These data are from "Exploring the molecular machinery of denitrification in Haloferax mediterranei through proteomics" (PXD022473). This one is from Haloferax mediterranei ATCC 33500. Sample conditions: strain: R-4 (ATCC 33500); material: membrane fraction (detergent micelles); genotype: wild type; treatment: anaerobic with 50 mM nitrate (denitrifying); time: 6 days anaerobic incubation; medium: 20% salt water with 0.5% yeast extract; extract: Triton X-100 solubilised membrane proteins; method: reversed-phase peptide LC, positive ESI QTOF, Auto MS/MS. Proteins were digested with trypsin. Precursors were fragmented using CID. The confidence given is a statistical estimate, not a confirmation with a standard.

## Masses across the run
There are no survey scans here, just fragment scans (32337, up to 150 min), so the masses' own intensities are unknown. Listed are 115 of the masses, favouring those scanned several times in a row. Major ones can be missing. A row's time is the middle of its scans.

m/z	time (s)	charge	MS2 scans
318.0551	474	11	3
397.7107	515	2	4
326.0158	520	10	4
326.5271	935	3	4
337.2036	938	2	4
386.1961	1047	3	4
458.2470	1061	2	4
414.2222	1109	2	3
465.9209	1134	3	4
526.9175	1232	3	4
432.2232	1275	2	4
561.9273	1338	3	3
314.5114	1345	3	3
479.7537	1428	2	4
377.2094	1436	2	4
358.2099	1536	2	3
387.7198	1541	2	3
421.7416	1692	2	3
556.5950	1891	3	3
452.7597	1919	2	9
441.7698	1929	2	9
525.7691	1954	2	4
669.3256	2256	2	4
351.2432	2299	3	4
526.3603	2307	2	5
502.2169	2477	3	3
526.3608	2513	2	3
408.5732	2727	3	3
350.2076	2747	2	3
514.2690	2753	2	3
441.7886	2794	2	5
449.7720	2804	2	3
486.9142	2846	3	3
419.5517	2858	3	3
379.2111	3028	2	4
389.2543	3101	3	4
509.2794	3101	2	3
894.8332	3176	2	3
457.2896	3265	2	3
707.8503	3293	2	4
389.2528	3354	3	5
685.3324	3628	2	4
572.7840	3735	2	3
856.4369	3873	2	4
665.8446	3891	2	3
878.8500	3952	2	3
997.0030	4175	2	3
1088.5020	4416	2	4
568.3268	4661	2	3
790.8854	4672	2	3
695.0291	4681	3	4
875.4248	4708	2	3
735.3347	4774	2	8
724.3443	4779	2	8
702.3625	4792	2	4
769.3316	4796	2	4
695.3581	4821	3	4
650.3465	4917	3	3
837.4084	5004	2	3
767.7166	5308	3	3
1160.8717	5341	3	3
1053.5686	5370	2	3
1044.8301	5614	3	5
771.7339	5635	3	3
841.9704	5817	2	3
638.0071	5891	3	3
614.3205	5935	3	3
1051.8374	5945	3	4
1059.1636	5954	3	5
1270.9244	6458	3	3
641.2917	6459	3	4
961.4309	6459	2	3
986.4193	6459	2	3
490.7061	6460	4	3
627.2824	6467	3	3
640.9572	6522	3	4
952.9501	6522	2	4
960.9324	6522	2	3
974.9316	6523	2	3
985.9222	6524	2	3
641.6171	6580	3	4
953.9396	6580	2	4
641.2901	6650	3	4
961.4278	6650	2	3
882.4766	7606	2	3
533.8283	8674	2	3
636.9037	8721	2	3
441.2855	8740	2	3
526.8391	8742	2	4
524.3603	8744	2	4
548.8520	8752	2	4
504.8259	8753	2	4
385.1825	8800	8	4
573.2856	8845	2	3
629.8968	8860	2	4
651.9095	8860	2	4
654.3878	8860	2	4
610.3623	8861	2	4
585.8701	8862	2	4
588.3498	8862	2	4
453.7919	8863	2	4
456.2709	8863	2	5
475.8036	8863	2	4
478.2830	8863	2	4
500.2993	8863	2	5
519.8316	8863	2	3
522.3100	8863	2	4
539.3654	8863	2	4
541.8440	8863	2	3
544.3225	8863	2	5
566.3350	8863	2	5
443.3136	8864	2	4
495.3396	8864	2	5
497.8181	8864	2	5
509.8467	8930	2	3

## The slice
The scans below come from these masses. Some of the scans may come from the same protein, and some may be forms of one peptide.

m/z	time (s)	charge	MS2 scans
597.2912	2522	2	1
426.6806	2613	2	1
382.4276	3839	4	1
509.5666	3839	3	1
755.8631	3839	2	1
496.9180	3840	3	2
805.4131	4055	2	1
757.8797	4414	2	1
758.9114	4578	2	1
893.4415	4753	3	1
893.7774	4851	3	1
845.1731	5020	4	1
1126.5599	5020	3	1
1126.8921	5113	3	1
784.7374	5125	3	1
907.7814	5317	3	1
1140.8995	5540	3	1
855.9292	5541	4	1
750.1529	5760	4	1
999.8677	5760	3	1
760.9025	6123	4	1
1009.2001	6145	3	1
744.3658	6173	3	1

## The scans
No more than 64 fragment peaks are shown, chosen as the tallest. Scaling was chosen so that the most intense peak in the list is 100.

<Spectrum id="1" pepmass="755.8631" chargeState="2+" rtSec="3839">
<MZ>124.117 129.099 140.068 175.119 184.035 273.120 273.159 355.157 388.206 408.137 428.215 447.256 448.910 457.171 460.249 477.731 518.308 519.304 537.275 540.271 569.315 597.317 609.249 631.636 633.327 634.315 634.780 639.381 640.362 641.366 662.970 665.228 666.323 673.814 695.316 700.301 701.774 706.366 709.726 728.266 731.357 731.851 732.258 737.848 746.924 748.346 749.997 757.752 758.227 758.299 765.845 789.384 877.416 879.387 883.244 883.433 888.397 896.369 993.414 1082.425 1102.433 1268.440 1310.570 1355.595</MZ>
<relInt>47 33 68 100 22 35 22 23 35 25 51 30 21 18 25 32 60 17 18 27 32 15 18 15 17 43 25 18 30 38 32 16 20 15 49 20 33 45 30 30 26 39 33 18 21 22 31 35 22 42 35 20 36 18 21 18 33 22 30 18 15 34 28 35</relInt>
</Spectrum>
Likeliest peptide: unidentified

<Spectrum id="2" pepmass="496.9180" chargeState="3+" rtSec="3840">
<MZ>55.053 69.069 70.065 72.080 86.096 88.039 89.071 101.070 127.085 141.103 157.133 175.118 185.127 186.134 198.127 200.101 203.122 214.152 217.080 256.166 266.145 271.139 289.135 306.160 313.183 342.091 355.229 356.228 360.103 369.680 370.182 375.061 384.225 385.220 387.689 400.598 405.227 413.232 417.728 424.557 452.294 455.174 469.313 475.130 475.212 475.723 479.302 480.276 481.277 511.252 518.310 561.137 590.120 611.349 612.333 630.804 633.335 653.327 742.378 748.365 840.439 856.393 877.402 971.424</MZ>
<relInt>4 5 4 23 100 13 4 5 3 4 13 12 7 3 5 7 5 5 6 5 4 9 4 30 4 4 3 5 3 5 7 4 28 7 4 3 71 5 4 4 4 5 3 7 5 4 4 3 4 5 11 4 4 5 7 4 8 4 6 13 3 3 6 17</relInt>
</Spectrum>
Likeliest peptide: LAAQIDEDDLVMR
Match confidence: very high
Protein: NADH dehydrogenase (nuoB, I3R385)
Identified fragments: 175.12 -> y1 +R | 306.16 -> y2 +M | 405.23 -> y3 +V | 518.31 -> y4 +L | 633.34 -> y5 +D | 748.37 -> y6 +D | 877.40 -> y7 +E | 185.13 -> b2 +LA | 256.17 -> b3 +A | 384.23 -> b4 +Q | 612.33 -> b6 +ID | 856.39 -> b8 +ED | 971.42 -> b9 +D | 289.14 -> y2-NH3 | 479.30 -> b5-H2O | 480.28 -> b5-NH3 | 157.13 -> a2 | 356.23 -> a4 | 200.10 -> internal AQ | 271.14 -> internal AAQ | 313.18 -> internal AQI | 342.09 -> internal DED-H2O | 360.10 -> internal DED | 475.13 -> internal DEDD | 72.08 -> immonium V | 86.10 -> immonium L/I | 88.04 -> immonium D | 101.07 -> immonium Q

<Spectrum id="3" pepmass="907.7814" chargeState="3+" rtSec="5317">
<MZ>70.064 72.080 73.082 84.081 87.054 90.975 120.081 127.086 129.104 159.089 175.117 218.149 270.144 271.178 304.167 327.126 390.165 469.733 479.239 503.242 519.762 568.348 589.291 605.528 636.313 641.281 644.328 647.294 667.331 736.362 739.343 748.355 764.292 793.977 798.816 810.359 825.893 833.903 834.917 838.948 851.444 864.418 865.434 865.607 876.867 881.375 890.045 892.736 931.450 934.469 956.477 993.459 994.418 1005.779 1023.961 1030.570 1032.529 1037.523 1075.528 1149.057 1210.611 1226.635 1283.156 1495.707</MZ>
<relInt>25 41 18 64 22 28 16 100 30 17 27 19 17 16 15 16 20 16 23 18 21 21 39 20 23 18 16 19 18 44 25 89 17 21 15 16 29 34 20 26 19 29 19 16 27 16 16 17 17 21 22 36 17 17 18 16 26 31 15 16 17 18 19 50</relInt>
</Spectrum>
Likeliest peptide: IANGESSPVTVK[Carbamyl]PYELEQFGDLER
Match confidence: low
Protein: NADH dehydrogenase (nuoB, I3R385), if the peptide is right
Identified fragments: 175.12 -> y1 +R | 304.17 -> y2 +E | 589.29 -> y5 +GDL | 736.36 -> y6 +F | 864.42 -> y7 +Q | 993.46 -> y8 +E | 1495.71 -> y12 | 748.36 -> y12++ | 833.90 -> y13++ +K[Carbamyl] | 1075.53 -> y18++ | 956.48 -> b10 | 1226.64 -> b12 +VK[Carbamyl] | 739.34 -> y12-H2O++ | 641.28 -> b7-H2O | 1037.52 -> b11-H2O | 271.18 -> a3 | 390.17 -> internal PYE | 568.35 -> internal PVTVK[Carbamyl] | 70.06 -> immonium P | 72.08 -> immonium V | 87.05 -> immonium N | 120.08 -> immonium F

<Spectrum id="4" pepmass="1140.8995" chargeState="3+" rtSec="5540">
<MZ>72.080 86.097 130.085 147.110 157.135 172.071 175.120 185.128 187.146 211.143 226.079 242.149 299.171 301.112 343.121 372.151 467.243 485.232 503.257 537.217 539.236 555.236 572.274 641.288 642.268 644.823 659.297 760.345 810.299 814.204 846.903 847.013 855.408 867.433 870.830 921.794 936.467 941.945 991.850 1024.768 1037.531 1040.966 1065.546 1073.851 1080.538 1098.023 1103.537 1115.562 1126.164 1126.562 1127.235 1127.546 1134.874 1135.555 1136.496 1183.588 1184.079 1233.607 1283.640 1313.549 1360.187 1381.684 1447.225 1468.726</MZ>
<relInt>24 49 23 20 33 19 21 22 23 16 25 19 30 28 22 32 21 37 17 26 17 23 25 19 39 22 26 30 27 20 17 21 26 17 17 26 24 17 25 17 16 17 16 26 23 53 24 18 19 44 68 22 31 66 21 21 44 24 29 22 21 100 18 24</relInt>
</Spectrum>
Likeliest peptide: IANGESSPVTVK[Carbamyl]PYELEQFGDLERDEIVDK
Match confidence: low
Protein: NADH dehydrogenase (nuoB, I3R385), if the peptide is right
Identified fragments: 147.11 -> y1 +K | 644.82 -> y11++ | 846.90 -> y14++ +EQF | 1098.02 -> y18++ | 1183.59 -> y19++ +K[Carbamyl] | 1283.64 -> y21++ +TV | 1381.68 -> y23++ +PV | 1468.73 -> y25++ +SS | 185.13 -> b2 +IA | 299.17 -> b3 +N | 485.23 -> b5 +GE | 572.27 -> b6 +S | 659.30 -> b7 +S | 855.41 -> b9 +PV | 130.09 -> y1-NH3 | 555.24 -> b6-NH3 | 641.29 -> b7-H2O | 642.27 -> b7-NH3 | 1037.53 -> b11-H2O | 157.14 -> a2 | 1134.87 -> precursor-H2O+++ | 172.07 -> internal NG | 301.11 -> internal NGE | 372.15 -> internal ANGE | 760.35 -> internal PYELEQ | 72.08 -> immonium V | 86.10 -> immonium L/I

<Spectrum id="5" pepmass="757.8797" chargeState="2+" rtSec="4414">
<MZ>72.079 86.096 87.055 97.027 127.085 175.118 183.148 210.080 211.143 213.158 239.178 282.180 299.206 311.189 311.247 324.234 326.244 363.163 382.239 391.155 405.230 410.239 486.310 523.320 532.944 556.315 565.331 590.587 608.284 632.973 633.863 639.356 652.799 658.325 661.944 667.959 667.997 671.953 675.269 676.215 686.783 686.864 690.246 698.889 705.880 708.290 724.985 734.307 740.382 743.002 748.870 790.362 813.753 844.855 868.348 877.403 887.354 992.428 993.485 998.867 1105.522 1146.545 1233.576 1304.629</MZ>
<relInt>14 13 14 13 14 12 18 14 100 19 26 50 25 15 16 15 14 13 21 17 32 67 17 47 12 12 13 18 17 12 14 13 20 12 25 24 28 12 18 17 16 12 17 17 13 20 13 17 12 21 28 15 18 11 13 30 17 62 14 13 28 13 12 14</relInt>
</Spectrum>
Compared with scan 2, the neutral mass is about 26.01 Da heavier. Recurring here: scan 2's y1, y3 and y7. Shifted by that mass: that scan's b2 to 211.14, b3 to 282.18, b4 to 410.24.
Likeliest peptide: [Delta:H(2)C(2)]-LAAQIDEDDLVMR
Match confidence: high
Protein: NADH dehydrogenase (nuoB, I3R385)
Identified fragments: 175.12 -> y1 +R | 405.23 -> y3 +VM | 877.40 -> y7 | 992.43 -> y8 +D | 1105.52 -> y9 +I | 1233.58 -> y10 +Q | 1304.63 -> y11 +A | 652.80 -> y11++ | 211.14 -> b2 +[Delta:H(2)C(2)]-LA | 282.18 -> b3 +A | 410.24 -> b4 +Q | 523.32 -> b5 +I | 608.28 -> y10-H2O++ | 183.15 -> a2 | 748.87 -> precursor-H2O++ | 213.16 -> internal LV | 72.08 -> immonium V | 86.10 -> immonium L/I

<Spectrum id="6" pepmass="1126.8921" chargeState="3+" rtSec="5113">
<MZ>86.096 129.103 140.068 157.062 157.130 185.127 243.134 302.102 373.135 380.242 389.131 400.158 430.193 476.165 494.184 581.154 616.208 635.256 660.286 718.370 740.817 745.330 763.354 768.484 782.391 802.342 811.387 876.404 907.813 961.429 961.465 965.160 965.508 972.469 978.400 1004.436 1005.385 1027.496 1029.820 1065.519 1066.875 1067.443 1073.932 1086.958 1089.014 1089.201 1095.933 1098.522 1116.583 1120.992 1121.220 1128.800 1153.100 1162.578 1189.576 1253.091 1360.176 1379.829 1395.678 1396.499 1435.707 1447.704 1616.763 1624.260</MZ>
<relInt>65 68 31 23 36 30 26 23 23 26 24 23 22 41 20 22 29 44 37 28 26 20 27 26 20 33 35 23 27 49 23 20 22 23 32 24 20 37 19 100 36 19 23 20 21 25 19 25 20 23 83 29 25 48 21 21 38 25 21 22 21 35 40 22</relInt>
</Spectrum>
Likeliest peptide: IAN[Deamidated]GESSPVTVKPYELEQFGDLERDEIVDK
Match confidence: very low
Could also be: IANGESSPVTVKPYELEQ[Deamidated]FGDLERDEIVDK (very low)
Protein: NADH dehydrogenase (nuoB, I3R385), if the peptide is right
Identified fragments, taking the likeliest candidate: 718.37 -> y6 | 1116.58 -> y9 +LER | 1435.71 -> y12 +FGD | 782.39 -> y13++ +Q | 1360.18 -> y23++ | 185.13 -> b2 +IA | 660.29 -> b7 | 972.47 -> b18++ | 1253.09 -> b23++ | 1616.76 -> b29++ | 129.10 -> y1-H2O | 1089.01 -> y18-H2O++ | 1624.26 -> y29-H2O++ | 1065.52 -> b20-H2O++ | 157.13 -> a2 | 1121.22 -> precursor-NH3+++ | 373.14 -> internal AN[Deamidated]GE | 86.10 -> immonium L/I

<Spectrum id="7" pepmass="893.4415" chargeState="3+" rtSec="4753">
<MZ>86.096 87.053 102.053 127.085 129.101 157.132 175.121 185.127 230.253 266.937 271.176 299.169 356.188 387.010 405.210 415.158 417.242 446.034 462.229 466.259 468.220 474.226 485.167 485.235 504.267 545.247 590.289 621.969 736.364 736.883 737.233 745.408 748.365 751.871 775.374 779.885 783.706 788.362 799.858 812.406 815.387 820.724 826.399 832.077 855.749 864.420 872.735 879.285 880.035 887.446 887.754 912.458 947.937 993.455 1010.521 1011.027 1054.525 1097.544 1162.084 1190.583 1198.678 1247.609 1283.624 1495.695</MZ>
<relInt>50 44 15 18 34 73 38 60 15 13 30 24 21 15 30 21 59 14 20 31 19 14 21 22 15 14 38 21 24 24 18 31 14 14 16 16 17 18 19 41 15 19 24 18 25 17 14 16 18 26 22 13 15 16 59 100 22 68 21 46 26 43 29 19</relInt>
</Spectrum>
Likeliest peptide: IANGESSPVTVKPYELEQFGDLER
Match confidence: high
Protein: NADH dehydrogenase (nuoB, I3R385)
Identified fragments: 175.12 -> y1 +R | 417.24 -> y3 +LE | 736.36 -> y6 +FGD | 864.42 -> y7 +Q | 993.46 -> y8 +E | 1495.70 -> y12 | 748.37 -> y12++ | 812.41 -> y13++ +K | 912.46 -> y15++ +TV | 1010.52 -> y17++ +PV | 1097.54 -> y19++ +SS | 1162.08 -> y20++ +E | 1190.58 -> y21++ +G | 1247.61 -> y22++ +N | 832.08 -> y22+++ | 855.75 -> y23+++ +A | 185.13 -> b2 +IA | 299.17 -> b3 +N | 356.19 -> b4 +G | 485.24 -> b5 +E | 157.13 -> a2 | 271.18 -> a3 | 887.45 -> precursor-H2O+++ | 86.10 -> immonium L/I | 102.05 -> immonium E | 1011.03 -> y17++ M+1

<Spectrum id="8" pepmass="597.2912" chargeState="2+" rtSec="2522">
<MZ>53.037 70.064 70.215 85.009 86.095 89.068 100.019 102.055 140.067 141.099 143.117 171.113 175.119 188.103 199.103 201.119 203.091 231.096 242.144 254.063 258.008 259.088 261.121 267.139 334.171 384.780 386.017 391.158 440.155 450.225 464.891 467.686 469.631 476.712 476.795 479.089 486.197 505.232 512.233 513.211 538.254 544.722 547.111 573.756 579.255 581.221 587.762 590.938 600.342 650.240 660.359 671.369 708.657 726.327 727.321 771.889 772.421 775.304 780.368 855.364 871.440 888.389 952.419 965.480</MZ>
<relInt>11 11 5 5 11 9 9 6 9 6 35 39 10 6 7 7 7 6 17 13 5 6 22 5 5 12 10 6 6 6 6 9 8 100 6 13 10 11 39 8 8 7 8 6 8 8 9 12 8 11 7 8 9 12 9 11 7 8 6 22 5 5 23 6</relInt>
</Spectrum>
Likeliest peptide: GLAPEMYEQR
Match confidence: high
Protein: Cytochrome D Ubiquinol oxidase subunit II (cydB, I3R1Q3)
Identified fragments: 175.12 -> y1 +R | 726.33 -> y5 | 855.36 -> y6 +E | 952.42 -> y7 +P | 476.71 -> y7++ | 512.23 -> y8++ +A | 171.11 -> b2 +GL | 143.12 -> a2 | 70.06 -> immonium P | 86.10 -> immonium L/I | 102.06 -> immonium E

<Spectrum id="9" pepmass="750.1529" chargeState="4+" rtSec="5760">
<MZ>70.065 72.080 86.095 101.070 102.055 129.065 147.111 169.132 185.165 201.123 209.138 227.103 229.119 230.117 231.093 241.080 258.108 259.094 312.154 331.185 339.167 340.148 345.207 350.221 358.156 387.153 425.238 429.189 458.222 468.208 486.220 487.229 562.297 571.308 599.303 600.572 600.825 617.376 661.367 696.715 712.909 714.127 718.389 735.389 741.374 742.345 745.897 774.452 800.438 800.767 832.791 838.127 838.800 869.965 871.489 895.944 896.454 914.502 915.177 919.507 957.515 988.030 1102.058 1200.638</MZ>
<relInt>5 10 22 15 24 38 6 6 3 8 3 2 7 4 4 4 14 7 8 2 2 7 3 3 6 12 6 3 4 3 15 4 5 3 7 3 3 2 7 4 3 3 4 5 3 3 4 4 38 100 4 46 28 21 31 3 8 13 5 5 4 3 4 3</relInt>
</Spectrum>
Likeliest peptide: GAEEVIPVDIHVPGC[Carbamidomethyl]PPRPEALIYGIAK
Match confidence: high
Protein: NADH dehydrogenase (nuoB, I3R385)
Identified fragments: 147.11 -> y1 +K | 712.91 -> y13++ | 869.97 -> y16++ +PGC[Carbamidomethyl] | 919.51 -> y17++ +V | 988.03 -> y18++ +H | 696.72 -> y19+++ +I | 800.44 -> y22+++ +PVD | 838.13 -> y23+++ +I | 129.07 -> b2 +GA | 258.11 -> b3 +E | 387.15 -> b4 +E | 486.22 -> b5 +V | 599.30 -> b6 +I | 201.12 -> y2-NH3 | 468.21 -> b5-H2O | 1102.06 -> b21-H2O++ | 101.07 -> a2 | 230.12 -> a3 | 458.22 -> a5 | 571.31 -> a6 | 745.90 -> precursor-NH3++++ | 227.10 -> internal PE | 229.12 -> internal EV | 241.08 -> internal EE-H2O | 259.09 -> internal EE | 312.15 -> internal PVD | 425.24 -> internal IPVD | 562.30 -> internal PVDIH | 661.37 -> internal PVDIHV | 70.07 -> immonium P | 72.08 -> immonium V | 86.10 -> immonium L/I | 102.06 -> immonium E | 800.77 -> y22+++ M+1

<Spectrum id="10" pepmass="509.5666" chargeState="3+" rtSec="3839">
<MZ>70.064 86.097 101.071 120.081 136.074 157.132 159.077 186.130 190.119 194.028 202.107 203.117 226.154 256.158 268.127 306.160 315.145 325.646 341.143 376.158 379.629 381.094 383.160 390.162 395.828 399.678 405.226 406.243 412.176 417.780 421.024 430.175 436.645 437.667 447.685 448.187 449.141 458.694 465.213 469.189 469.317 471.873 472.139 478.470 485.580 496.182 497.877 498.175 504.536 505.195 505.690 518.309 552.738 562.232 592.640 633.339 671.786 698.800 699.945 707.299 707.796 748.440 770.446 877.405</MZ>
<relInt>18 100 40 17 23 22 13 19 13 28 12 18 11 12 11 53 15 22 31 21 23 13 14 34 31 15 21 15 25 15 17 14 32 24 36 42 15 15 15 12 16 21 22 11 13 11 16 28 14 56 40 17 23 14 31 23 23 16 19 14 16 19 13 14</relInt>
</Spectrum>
Against scan 2, the neutral mass is about 37.95 Da heavier. Shared peaks include that scan's y2, y3, y4, y5 and y7.
Likeliest peptide: LAAQIDEDDLVMR and a calcium ion in place of two protons (+37.947 Da), position not fixed by the fragments
Match confidence: high
Protein: NADH dehydrogenase (nuoB, I3R385)
Identified fragments: 306.16 -> y2 +MR | 405.23 -> y3 +V | 203.12 -> y3++ | 518.31 -> y4 +L | 633.34 -> y5 +D | 877.41 -> y7 +ED | 671.79 -> y11++ | 707.30 -> y12++ +A | 471.87 -> y12+++ | 157.13 -> a2 | 86.10 -> immonium L/I | 101.07 -> immonium Q | 707.80 -> y12++ M+1

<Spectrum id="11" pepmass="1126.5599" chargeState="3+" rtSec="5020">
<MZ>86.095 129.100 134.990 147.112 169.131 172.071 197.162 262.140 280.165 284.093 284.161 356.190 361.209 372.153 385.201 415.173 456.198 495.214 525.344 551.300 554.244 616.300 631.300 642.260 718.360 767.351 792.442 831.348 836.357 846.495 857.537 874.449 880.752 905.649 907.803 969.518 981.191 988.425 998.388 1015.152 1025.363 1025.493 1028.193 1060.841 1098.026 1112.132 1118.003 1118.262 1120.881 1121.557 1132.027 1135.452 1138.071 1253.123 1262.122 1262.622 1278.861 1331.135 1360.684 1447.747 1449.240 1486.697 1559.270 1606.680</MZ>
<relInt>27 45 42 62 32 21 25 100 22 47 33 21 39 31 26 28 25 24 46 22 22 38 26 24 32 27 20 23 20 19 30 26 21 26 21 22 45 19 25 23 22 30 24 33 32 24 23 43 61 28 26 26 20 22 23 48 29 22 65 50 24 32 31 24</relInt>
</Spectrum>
Compared with scan 7, this peptide measures about 699.36 Da heavier. Recurring here: scan 7's b4. Moved by the same mass, divided by the ion's charge: that scan's y12++ to 1098.03 (y18++ here), y15++ to 1262.12 (y21++ here).
Likeliest peptide: IANGESSPVTVKPYELEQFGDLERDEIVDK
Match confidence: high
Protein: NADH dehydrogenase (nuoB, I3R385)
Identified fragments: 147.11 -> y1 +K | 262.14 -> y2 +D | 361.21 -> y3 +V | 718.36 -> y6 +DEI | 874.45 -> y7 +R | 616.30 -> y10++ +DLE | 1098.03 -> y18++ | 1262.12 -> y21++ +TVK | 356.19 -> b4 | 129.10 -> y1-H2O | 1253.12 -> y21-H2O++ | 554.24 -> b6-H2O | 642.26 -> b7-NH3 | 1120.88 -> precursor-NH3+++ | 284.16 -> internal SPV | 86.10 -> immonium L/I | 1262.62 -> y21++ M+1

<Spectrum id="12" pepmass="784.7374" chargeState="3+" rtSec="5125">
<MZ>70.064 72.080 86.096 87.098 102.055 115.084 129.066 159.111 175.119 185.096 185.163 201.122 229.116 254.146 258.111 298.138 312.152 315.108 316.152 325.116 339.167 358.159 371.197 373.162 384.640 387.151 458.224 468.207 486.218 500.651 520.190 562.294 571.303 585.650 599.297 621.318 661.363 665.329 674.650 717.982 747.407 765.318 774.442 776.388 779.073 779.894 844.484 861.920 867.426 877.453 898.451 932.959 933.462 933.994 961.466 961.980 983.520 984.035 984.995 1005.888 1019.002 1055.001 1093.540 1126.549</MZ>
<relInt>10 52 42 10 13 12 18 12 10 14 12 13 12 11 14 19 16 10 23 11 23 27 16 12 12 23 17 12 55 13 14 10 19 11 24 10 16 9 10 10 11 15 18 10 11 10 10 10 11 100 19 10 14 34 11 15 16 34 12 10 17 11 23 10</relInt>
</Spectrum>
Against scan 9, this peptide measures about 645.39 Da lighter. Recurring here: scan 9's b2, b3, b4, b5 and b6. Shifted by that mass, divided by the ion's charge: that scan's y18++ to 665.33 (y12++ here).
Likeliest peptide: GAEEVIPVDIHVPGC[Carbamidomethyl]PPRPEAL
Match confidence: high
Protein: NADH dehydrogenase (nuoB, I3R385)
Identified fragments: 1093.54 -> y10 | 665.33 -> y12++ +HV | 877.45 -> y16++ | 933.99 -> y17++ +I | 983.52 -> y18++ +V | 129.07 -> b2 +GA | 258.11 -> b3 +E | 387.15 -> b4 +E | 486.22 -> b5 +V | 599.30 -> b6 +I | 468.21 -> b5-H2O | 621.32 -> b12-H2O++ | 458.22 -> a5 | 571.30 -> a6 | 779.07 -> precursor-NH3+++ | 201.12 -> internal EV-CO | 229.12 -> internal EV | 298.14 -> internal PEA | 312.15 -> internal PVD | 315.11 -> internal PGC[Carbamidomethyl] | 358.16 -> internal EEV | 562.29 -> internal PVDIH | 661.36 -> internal PVDIHV | 70.06 -> immonium P | 72.08 -> immonium V | 86.10 -> immonium L/I | 102.06 -> immonium E | 87.10 -> immonium L/I M+1

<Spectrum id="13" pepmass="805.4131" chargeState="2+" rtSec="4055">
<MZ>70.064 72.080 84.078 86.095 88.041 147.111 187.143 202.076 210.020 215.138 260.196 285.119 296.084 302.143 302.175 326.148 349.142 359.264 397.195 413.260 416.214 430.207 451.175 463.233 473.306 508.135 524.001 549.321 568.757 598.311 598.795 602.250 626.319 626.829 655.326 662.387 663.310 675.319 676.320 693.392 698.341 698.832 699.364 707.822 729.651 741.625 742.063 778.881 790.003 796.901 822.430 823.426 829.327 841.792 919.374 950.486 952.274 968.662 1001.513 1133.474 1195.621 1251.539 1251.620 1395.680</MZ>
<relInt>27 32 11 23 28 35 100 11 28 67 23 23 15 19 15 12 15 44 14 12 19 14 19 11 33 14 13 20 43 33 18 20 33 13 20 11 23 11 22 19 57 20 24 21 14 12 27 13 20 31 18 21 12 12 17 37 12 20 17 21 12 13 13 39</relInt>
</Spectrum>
Likeliest peptide: TISGGPFQEGYNVIK
Match confidence: very high
Protein: NADH dehydrogenase (nuoB, I3R385)
Identified fragments: 147.11 -> y1 +K | 260.20 -> y2 +I | 359.26 -> y3 +V | 473.31 -> y4 +N | 693.39 -> y6 +GY | 822.43 -> y7 +E | 950.49 -> y8 +Q | 1251.62 -> y11 +GPF | 626.32 -> y11++ | 1395.68 -> y13 +SG | 698.34 -> y13++ | 215.14 -> b2 +TI | 302.18 -> b3 +S | 416.21 -> b5 +GG | 1251.54 -> b12 | 187.14 -> a2 | 796.90 -> precursor-NH3++ | 430.21 -> internal GPFQ | 70.06 -> immonium P | 72.08 -> immonium V | 86.10 -> immonium L/I

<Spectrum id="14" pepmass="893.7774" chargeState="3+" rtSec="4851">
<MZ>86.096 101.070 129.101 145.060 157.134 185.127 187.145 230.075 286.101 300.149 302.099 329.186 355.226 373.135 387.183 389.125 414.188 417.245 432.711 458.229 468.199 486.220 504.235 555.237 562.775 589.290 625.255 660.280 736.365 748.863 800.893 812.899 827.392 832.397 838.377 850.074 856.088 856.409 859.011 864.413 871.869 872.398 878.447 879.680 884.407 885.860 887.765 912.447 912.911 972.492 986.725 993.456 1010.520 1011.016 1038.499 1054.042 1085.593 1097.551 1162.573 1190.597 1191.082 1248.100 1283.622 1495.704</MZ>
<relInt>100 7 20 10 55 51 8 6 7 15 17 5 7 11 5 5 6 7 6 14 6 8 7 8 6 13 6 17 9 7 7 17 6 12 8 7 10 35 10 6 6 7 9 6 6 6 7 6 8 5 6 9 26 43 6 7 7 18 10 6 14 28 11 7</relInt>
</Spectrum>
Against scan 7, the neutral mass is about 1.01 Da heavier. The peaks in common include that scan's y6, y7, y8, y12, y15++, y17++, y19++ and y21++. Shifted by that mass, divided by the ion's charge: scan 7's y22++ to 1248.10, y22+++ to 832.40.
Likeliest peptide: IAN[Deamidated]GESSPVTVKPYELEQFGDLER
Match confidence: high
Protein: NADH dehydrogenase (nuoB, I3R385)
Identified fragments: 417.25 -> y3 +LER | 589.29 -> y5 +GD | 736.37 -> y6 +F | 864.41 -> y7 +Q | 432.71 -> y7++ | 993.46 -> y8 +E | 1495.70 -> y12 | 912.45 -> y15++ +TVK | 1010.52 -> y17++ +PV | 1054.04 -> y18++ +S | 1097.55 -> y19++ +S | 1190.60 -> y21++ +GE | 1248.10 -> y22++ +N[Deamidated] | 832.40 -> y22+++ | 1283.62 -> y23++ +A | 185.13 -> b2 +IA | 486.22 -> b5 +N[Deamidated]GE | 660.28 -> b7 +SS | 856.41 -> b9 +PV | 972.49 -> b18++ | 555.24 -> b6-H2O | 1038.50 -> b11-H2O | 157.13 -> a2 | 887.77 -> precursor-H2O+++ | 302.10 -> internal N[Deamidated]GE | 373.14 -> internal AN[Deamidated]GE | 86.10 -> immonium L/I | 101.07 -> immonium Q | 1011.02 -> y17++ M+1

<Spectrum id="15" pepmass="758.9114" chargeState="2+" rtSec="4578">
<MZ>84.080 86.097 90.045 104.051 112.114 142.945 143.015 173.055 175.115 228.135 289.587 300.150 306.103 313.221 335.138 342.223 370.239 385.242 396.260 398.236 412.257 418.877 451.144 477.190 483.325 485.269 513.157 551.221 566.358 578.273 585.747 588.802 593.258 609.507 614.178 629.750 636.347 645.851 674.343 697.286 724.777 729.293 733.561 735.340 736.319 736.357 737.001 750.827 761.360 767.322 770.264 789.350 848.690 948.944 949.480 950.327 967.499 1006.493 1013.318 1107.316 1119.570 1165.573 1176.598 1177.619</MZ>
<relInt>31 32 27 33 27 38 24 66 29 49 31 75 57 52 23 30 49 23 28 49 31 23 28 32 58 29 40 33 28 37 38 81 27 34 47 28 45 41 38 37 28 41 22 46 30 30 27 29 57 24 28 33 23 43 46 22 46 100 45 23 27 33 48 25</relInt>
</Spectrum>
Likeliest peptide: VAGIGLGTLGTIEC[Carbamidomethyl]R
Match confidence: high
Protein: Dehydrogenase (gfo4, I3R3B2)
Identified fragments: 175.12 -> y1 +R | 735.34 -> y6 | 949.48 -> y8 +TL | 1006.49 -> y9 +G | 1119.57 -> y10 +L | 1176.60 -> y11 +G | 588.80 -> y11++ | 228.14 -> b3 +VAG | 398.24 -> b5 +IG | 636.35 -> y12-H2O++ | 385.24 -> internal LGTL | 86.10 -> immonium L/I

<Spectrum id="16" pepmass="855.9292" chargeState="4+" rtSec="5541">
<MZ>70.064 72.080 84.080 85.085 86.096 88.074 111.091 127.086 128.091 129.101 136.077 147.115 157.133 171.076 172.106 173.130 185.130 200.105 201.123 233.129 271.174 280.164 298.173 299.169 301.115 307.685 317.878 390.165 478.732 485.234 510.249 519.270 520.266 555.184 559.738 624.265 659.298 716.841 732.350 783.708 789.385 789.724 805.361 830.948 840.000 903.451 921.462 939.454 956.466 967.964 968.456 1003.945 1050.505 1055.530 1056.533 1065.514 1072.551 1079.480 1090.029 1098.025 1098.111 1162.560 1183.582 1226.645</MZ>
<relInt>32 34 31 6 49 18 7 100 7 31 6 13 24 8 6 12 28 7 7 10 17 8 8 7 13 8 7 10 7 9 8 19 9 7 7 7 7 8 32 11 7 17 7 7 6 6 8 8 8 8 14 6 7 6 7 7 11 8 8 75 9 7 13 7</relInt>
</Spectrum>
Likeliest peptide: IANGESSPVTVK[Carbamyl]PYELEQFGDLERDEIVDK
Match confidence: low
Protein: NADH dehydrogenase (nuoB, I3R385), if the peptide is right
Identified fragments: 147.12 -> y1 +K | 903.45 -> y15++ | 967.96 -> y16++ +E | 1098.03 -> y18++ +PY | 732.35 -> y18+++ | 1183.58 -> y19++ +K[Carbamyl] | 789.39 -> y19+++ | 921.46 -> y23+++ | 185.13 -> b2 +IA | 299.17 -> b3 +N | 485.23 -> b5 +GE | 659.30 -> b7 +SS | 956.47 -> b10 +PVT | 1055.53 -> b11 +V | 1226.65 -> b12 +K[Carbamyl] | 129.10 -> y1-H2O | 939.45 -> b10-NH3 | 157.13 -> a2 | 271.17 -> a3 | 173.13 -> internal VT-CO | 201.12 -> internal VT | 280.16 -> internal PVT-H2O | 298.17 -> internal PVT | 301.12 -> internal NGE | 390.17 -> internal PYE | 70.06 -> immonium P | 72.08 -> immonium V | 84.08 -> immonium K-NH3 | 86.10 -> immonium L/I | 136.08 -> immonium Y | 85.09 -> immonium K-NH3 M+1 | 789.72 -> y19+++ M+1 | 1056.53 -> b11 M+1

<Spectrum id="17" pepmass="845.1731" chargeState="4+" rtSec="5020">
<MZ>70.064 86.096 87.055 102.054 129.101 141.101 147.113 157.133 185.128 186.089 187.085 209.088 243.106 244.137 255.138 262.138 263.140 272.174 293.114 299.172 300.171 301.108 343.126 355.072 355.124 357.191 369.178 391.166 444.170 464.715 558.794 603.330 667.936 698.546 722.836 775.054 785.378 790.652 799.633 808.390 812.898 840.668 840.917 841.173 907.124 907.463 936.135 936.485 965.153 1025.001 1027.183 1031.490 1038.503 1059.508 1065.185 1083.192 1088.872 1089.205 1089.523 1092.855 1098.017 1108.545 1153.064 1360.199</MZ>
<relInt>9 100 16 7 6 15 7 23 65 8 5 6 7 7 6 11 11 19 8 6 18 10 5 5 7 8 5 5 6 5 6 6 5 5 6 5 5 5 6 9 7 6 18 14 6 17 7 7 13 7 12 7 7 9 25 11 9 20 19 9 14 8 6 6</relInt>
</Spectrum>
Same neutral mass as scan 11, in a different charge state and at about the same time. The peaks in common include scan 11's y1, y2 and y18++.
Likeliest peptide: IANGESSPVTVKPYELEQFGDLERDEIVDK
Match confidence: high
Protein: NADH dehydrogenase (nuoB, I3R385)
Identified fragments: 147.11 -> y1 +K | 262.14 -> y2 +D | 603.33 -> y5 +EIV | 558.79 -> y9++ | 1098.02 -> y18++ | 775.05 -> y19+++ +K | 1360.20 -> y23++ | 907.12 -> y23+++ | 936.14 -> y24+++ +S | 965.15 -> y25+++ +S | 1027.18 -> y27+++ +GE | 1065.19 -> y28+++ +N | 1088.87 -> y29+++ +A | 185.13 -> b2 +IA | 299.17 -> b3 +N | 129.10 -> y1-H2O | 1089.52 -> y18-NH3++ | 1153.06 -> y19-H2O++ | 1038.50 -> b11-NH3 | 157.13 -> a2 | 840.67 -> precursor-H2O++++ | 840.92 -> precursor-NH3++++ | 186.09 -> internal AN | 243.11 -> internal ANG | 293.11 -> internal YE | 70.06 -> immonium P | 86.10 -> immonium L/I | 87.06 -> immonium N | 102.05 -> immonium E | 841.17 -> precursor-NH3++++ M+1 | 907.46 -> y23+++ M+1 | 1089.21 -> y29+++ M+1

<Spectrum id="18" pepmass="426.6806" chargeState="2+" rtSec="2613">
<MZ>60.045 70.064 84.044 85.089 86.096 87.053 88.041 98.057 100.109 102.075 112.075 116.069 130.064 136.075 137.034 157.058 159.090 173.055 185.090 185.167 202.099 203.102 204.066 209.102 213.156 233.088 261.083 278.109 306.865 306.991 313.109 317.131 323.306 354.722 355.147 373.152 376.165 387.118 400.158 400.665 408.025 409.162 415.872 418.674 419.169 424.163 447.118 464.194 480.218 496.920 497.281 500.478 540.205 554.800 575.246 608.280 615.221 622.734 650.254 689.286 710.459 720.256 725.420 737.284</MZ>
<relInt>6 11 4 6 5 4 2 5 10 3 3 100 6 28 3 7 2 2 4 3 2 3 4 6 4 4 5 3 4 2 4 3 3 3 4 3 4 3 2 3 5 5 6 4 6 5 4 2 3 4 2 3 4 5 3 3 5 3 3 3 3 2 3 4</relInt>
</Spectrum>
Likeliest peptide: YNWADSP
Match confidence: high
Protein: NADH dehydrogenase (nuoB, I3R385)
Identified fragments: 116.07 -> y1 +P | 203.10 -> y2 +S | 575.25 -> y5 +WAD | 689.29 -> y6 +N | 278.11 -> b2 +YN | 464.19 -> b3 +W | 650.25 -> b5 +AD | 737.28 -> b6 +S | 185.09 -> y2-H2O | 261.08 -> b2-NH3 | 720.26 -> b6-NH3 | 373.15 -> internal WAD | 60.05 -> immonium S | 70.06 -> immonium P | 136.08 -> immonium Y | 159.09 -> immonium W

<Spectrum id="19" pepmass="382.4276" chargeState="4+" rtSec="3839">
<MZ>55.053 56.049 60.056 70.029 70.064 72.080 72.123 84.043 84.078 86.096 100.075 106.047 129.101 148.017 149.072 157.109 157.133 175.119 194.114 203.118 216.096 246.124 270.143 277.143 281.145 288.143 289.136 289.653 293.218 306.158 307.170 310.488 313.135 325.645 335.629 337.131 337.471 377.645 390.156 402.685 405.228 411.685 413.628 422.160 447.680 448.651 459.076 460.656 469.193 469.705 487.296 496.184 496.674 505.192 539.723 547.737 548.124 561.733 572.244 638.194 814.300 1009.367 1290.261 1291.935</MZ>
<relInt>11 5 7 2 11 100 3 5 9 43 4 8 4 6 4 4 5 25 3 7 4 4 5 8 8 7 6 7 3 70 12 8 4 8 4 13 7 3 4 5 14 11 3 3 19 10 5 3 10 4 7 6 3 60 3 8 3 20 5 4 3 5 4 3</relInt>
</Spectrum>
Likeliest peptide: LAAQIDEDDLVMR with a calcium ion in place of two protons (+37.947 Da) (unlocalised)
Match confidence: low
Protein: NADH dehydrogenase (nuoB, I3R385), if the peptide is right
Identified fragments: 175.12 -> y1 +R | 306.16 -> y2 +M | 405.23 -> y3 +V | 203.12 -> y3++ | 572.24 -> y9++ | 1009.37 -> b9 | 157.11 -> y1-H2O | 289.14 -> y2-NH3 | 157.13 -> a2 | 72.08 -> immonium V | 84.04 -> immonium E-H2O | 86.10 -> immonium L/I

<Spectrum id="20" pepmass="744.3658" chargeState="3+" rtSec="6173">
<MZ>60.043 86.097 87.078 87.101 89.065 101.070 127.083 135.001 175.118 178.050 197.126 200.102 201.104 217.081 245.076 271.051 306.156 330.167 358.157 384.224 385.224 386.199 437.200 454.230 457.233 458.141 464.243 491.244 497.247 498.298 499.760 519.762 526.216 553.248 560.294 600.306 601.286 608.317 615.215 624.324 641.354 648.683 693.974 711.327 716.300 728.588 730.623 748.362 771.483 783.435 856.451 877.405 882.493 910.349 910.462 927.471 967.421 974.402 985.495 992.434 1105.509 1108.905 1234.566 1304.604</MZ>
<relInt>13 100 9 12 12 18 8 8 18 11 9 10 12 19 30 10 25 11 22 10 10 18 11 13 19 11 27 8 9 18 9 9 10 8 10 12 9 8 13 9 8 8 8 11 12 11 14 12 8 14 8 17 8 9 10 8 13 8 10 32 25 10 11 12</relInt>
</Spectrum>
Relative to scan 2, this peptide measures about 742.34 Da heavier. The peaks in common include scan 2's y1, y2, y6 and y7. Moved by the same mass: that scan's b2 to 927.47 (b8 here).
Likeliest peptide: DEIVDK[Carbamyl]LAAQIDEDDLVMR
Match confidence: high
Protein: NADH dehydrogenase (nuoB, I3R385)
Identified fragments: 175.12 -> y1 +R | 306.16 -> y2 +M | 748.36 -> y6 | 877.41 -> y7 +E | 992.43 -> y8 +D | 1105.51 -> y9 +I | 1304.60 -> y11 +AQ | 245.08 -> b2 +DE | 358.16 -> b3 +I | 457.23 -> b4 +V | 856.45 -> b7 +DK[Carbamyl]L | 927.47 -> b8 +A | 464.24 -> b8++ | 499.76 -> b9++ +A | 985.50 -> y17-NH3++ | 910.46 -> b8-NH3 | 491.24 -> b9-NH3++ | 217.08 -> a2 | 330.17 -> a3 | 200.10 -> internal AQ | 384.22 -> internal LAAQ | 386.20 -> internal VDK[Carbamyl] | 86.10 -> immonium L/I | 101.07 -> immonium Q | 87.10 -> immonium L/I M+1

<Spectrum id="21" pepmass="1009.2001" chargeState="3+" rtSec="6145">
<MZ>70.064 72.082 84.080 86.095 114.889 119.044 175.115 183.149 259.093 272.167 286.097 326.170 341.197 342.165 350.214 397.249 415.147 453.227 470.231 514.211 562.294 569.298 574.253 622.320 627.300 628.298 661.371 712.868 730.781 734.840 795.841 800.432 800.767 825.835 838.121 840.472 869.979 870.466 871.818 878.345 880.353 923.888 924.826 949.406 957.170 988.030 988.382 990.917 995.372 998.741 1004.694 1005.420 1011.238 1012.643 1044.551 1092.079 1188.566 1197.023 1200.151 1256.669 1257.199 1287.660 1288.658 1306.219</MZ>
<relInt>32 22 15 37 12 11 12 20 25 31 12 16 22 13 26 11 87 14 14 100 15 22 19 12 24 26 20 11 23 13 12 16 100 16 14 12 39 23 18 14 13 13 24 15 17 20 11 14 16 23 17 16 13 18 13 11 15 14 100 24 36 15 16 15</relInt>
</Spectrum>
Likeliest peptide: [Formyl]-GAEEVIPVDIHVPGC[Carbamidomethyl]PPRPEALIYGIAK
Match confidence: very low
Protein: NADH dehydrogenase (nuoB, I3R385), if the peptide is right
Identified fragments: 869.98 -> y16++ | 988.03 -> y18++ +HV | 1200.15 -> y22++ | 1256.67 -> y23++ +I | 1306.22 -> y24++ +V | 415.15 -> b4 | 514.21 -> b5 +V | 627.30 -> b6 +I | 1188.57 -> b11 | 1287.66 -> b12 +V | 562.29 -> internal PVDIH | 661.37 -> internal PVDIHV | 70.06 -> immonium P | 72.08 -> immonium V | 84.08 -> immonium K-NH3 | 86.10 -> immonium L/I | 1288.66 -> b12 M+1

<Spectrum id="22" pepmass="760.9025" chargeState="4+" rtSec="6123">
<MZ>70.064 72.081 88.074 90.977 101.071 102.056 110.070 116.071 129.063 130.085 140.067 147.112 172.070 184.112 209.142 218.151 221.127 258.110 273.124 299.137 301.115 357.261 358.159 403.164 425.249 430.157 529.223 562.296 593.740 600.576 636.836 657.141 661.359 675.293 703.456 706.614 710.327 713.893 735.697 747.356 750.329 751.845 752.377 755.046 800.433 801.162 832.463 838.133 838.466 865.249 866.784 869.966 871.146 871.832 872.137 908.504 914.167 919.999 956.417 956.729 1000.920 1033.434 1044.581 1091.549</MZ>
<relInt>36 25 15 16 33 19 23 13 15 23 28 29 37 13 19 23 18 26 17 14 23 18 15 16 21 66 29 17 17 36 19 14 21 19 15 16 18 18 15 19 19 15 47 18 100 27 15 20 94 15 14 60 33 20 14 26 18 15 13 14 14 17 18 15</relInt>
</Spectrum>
Likeliest peptide: [Carbamyl]-GAEEVIPVDIHVPGC[Carbamidomethyl]PPRPEALIYGIAK
Match confidence: low
Protein: NADH dehydrogenase (nuoB, I3R385), if the peptide is right
Identified fragments: 147.11 -> y1 +K | 218.15 -> y2 +A | 869.97 -> y16++ | 1044.58 -> y19++ +IHV | 800.43 -> y22+++ +PVD | 838.13 -> y23+++ +I | 871.15 -> y24+++ +V | 914.17 -> y25+++ +E | 172.07 -> b2 +[Carbamyl]-GA | 301.12 -> b3 +E | 430.16 -> b4 +E | 529.22 -> b5 +V | 130.09 -> y1-NH3 | 273.12 -> a3 | 358.16 -> internal EEV | 562.30 -> internal PVDIH | 70.06 -> immonium P | 72.08 -> immonium V | 102.06 -> immonium E | 110.07 -> immonium H

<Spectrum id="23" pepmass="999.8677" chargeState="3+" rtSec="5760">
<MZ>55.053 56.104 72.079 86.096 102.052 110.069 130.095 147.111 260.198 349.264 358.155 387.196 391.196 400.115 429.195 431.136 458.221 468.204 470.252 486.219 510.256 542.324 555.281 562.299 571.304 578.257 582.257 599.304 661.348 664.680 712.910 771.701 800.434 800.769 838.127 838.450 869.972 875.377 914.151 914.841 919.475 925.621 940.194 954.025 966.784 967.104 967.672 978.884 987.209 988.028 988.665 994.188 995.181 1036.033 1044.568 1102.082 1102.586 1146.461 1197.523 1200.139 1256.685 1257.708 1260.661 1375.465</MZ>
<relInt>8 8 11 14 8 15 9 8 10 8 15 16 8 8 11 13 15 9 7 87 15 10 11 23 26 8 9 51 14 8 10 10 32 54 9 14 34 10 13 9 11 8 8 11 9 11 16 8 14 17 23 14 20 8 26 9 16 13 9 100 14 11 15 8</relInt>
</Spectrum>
The same neutral mass as scan 9, at another charge and at about the same time. Shared peaks include scan 9's b5, b6, y1, y13++, y16++ and y18++.
Likeliest peptide: GAEEVIPVDIHVPGC[Carbamidomethyl]PPRPEALIYGIAK
Match confidence: high
Protein: NADH dehydrogenase (nuoB, I3R385)
Identified fragments: 147.11 -> y1 +K | 712.91 -> y13++ | 869.97 -> y16++ +PGC[Carbamidomethyl] | 988.03 -> y18++ +HV | 1044.57 -> y19++ +I | 1102.08 -> y20++ +D | 1200.14 -> y22++ +PV | 1256.69 -> y23++ +I | 486.22 -> b5 | 599.30 -> b6 +I | 468.20 -> b5-H2O | 458.22 -> a5 | 571.30 -> a6 | 994.19 -> precursor-NH3+++ | 429.20 -> internal AEEV | 562.30 -> internal PVDIH | 72.08 -> immonium V | 86.10 -> immonium L/I | 110.07 -> immonium H | 1102.59 -> y20++ M+1

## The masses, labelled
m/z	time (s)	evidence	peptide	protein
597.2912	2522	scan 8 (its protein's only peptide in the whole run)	GLAPEMYEQR	cydB (rests on one peptide)
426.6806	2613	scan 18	YNWADSP	nuoB
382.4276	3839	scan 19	LAAQIDEDDLVMR with a calcium ion in place of two protons (+37.947 Da); the site is not settled (only a guess)	nuoB, if the peptide is right
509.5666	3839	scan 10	LAAQIDEDDLVMR + a calcium ion in place of two protons (+37.947 Da) (site open)	nuoB
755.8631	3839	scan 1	unassigned	-
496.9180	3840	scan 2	LAAQIDEDDLVMR	nuoB
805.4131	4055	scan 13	TISGGPFQEGYNVIK	nuoB
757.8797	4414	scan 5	[Delta:H(2)C(2)]-LAAQIDEDDLVMR	nuoB
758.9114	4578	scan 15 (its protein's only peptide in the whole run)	VAGIGLGTLGTIEC[Carbamidomethyl]R	gfo4 (rests on one peptide)
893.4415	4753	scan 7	IANGESSPVTVKPYELEQFGDLER	nuoB
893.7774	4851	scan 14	IAN[Deamidated]GESSPVTVKPYELEQFGDLER	nuoB
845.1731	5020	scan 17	IANGESSPVTVKPYELEQFGDLERDEIVDK	nuoB
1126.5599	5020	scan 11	IANGESSPVTVKPYELEQFGDLERDEIVDK	nuoB
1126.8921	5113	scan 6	IAN[Deamidated]GESSPVTVKPYELEQFGDLERDEIVDK (only a guess)	nuoB, if the peptide is right
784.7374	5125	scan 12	GAEEVIPVDIHVPGC[Carbamidomethyl]PPRPEAL	nuoB
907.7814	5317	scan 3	IANGESSPVTVK[Carbamyl]PYELEQFGDLER (only a guess)	nuoB, if the peptide is right
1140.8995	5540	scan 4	IANGESSPVTVK[Carbamyl]PYELEQFGDLERDEIVDK (only a guess)	nuoB, if the peptide is right
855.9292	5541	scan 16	IANGESSPVTVK[Carbamyl]PYELEQFGDLERDEIVDK (only a guess)	nuoB, if the peptide is right
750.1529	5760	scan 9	GAEEVIPVDIHVPGC[Carbamidomethyl]PPRPEALIYGIAK	nuoB
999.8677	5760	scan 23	GAEEVIPVDIHVPGC[Carbamidomethyl]PPRPEALIYGIAK	nuoB
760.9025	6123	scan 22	[Carbamyl]-GAEEVIPVDIHVPGC[Carbamidomethyl]PPRPEALIYGIAK (only a guess)	nuoB, if the peptide is right
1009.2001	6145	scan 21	[Formyl]-GAEEVIPVDIHVPGC[Carbamidomethyl]PPRPEALIYGIAK (only a guess)	nuoB, if the peptide is right
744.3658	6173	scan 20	DEIVDK[Carbamyl]LAAQIDEDDLVMR	nuoB

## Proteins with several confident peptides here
- Scans 2, 5, 7, 9, 10, 11, 12, 13, 14, 17, 18, 20 and 23: 8 peptides of NADH dehydrogenase (nuoB, I3R385). These scans cover residues 137-179 and 184-233 of its 233 residues. Scans 3, 4, 6, 16, 19, 21 and 22 may belong here too.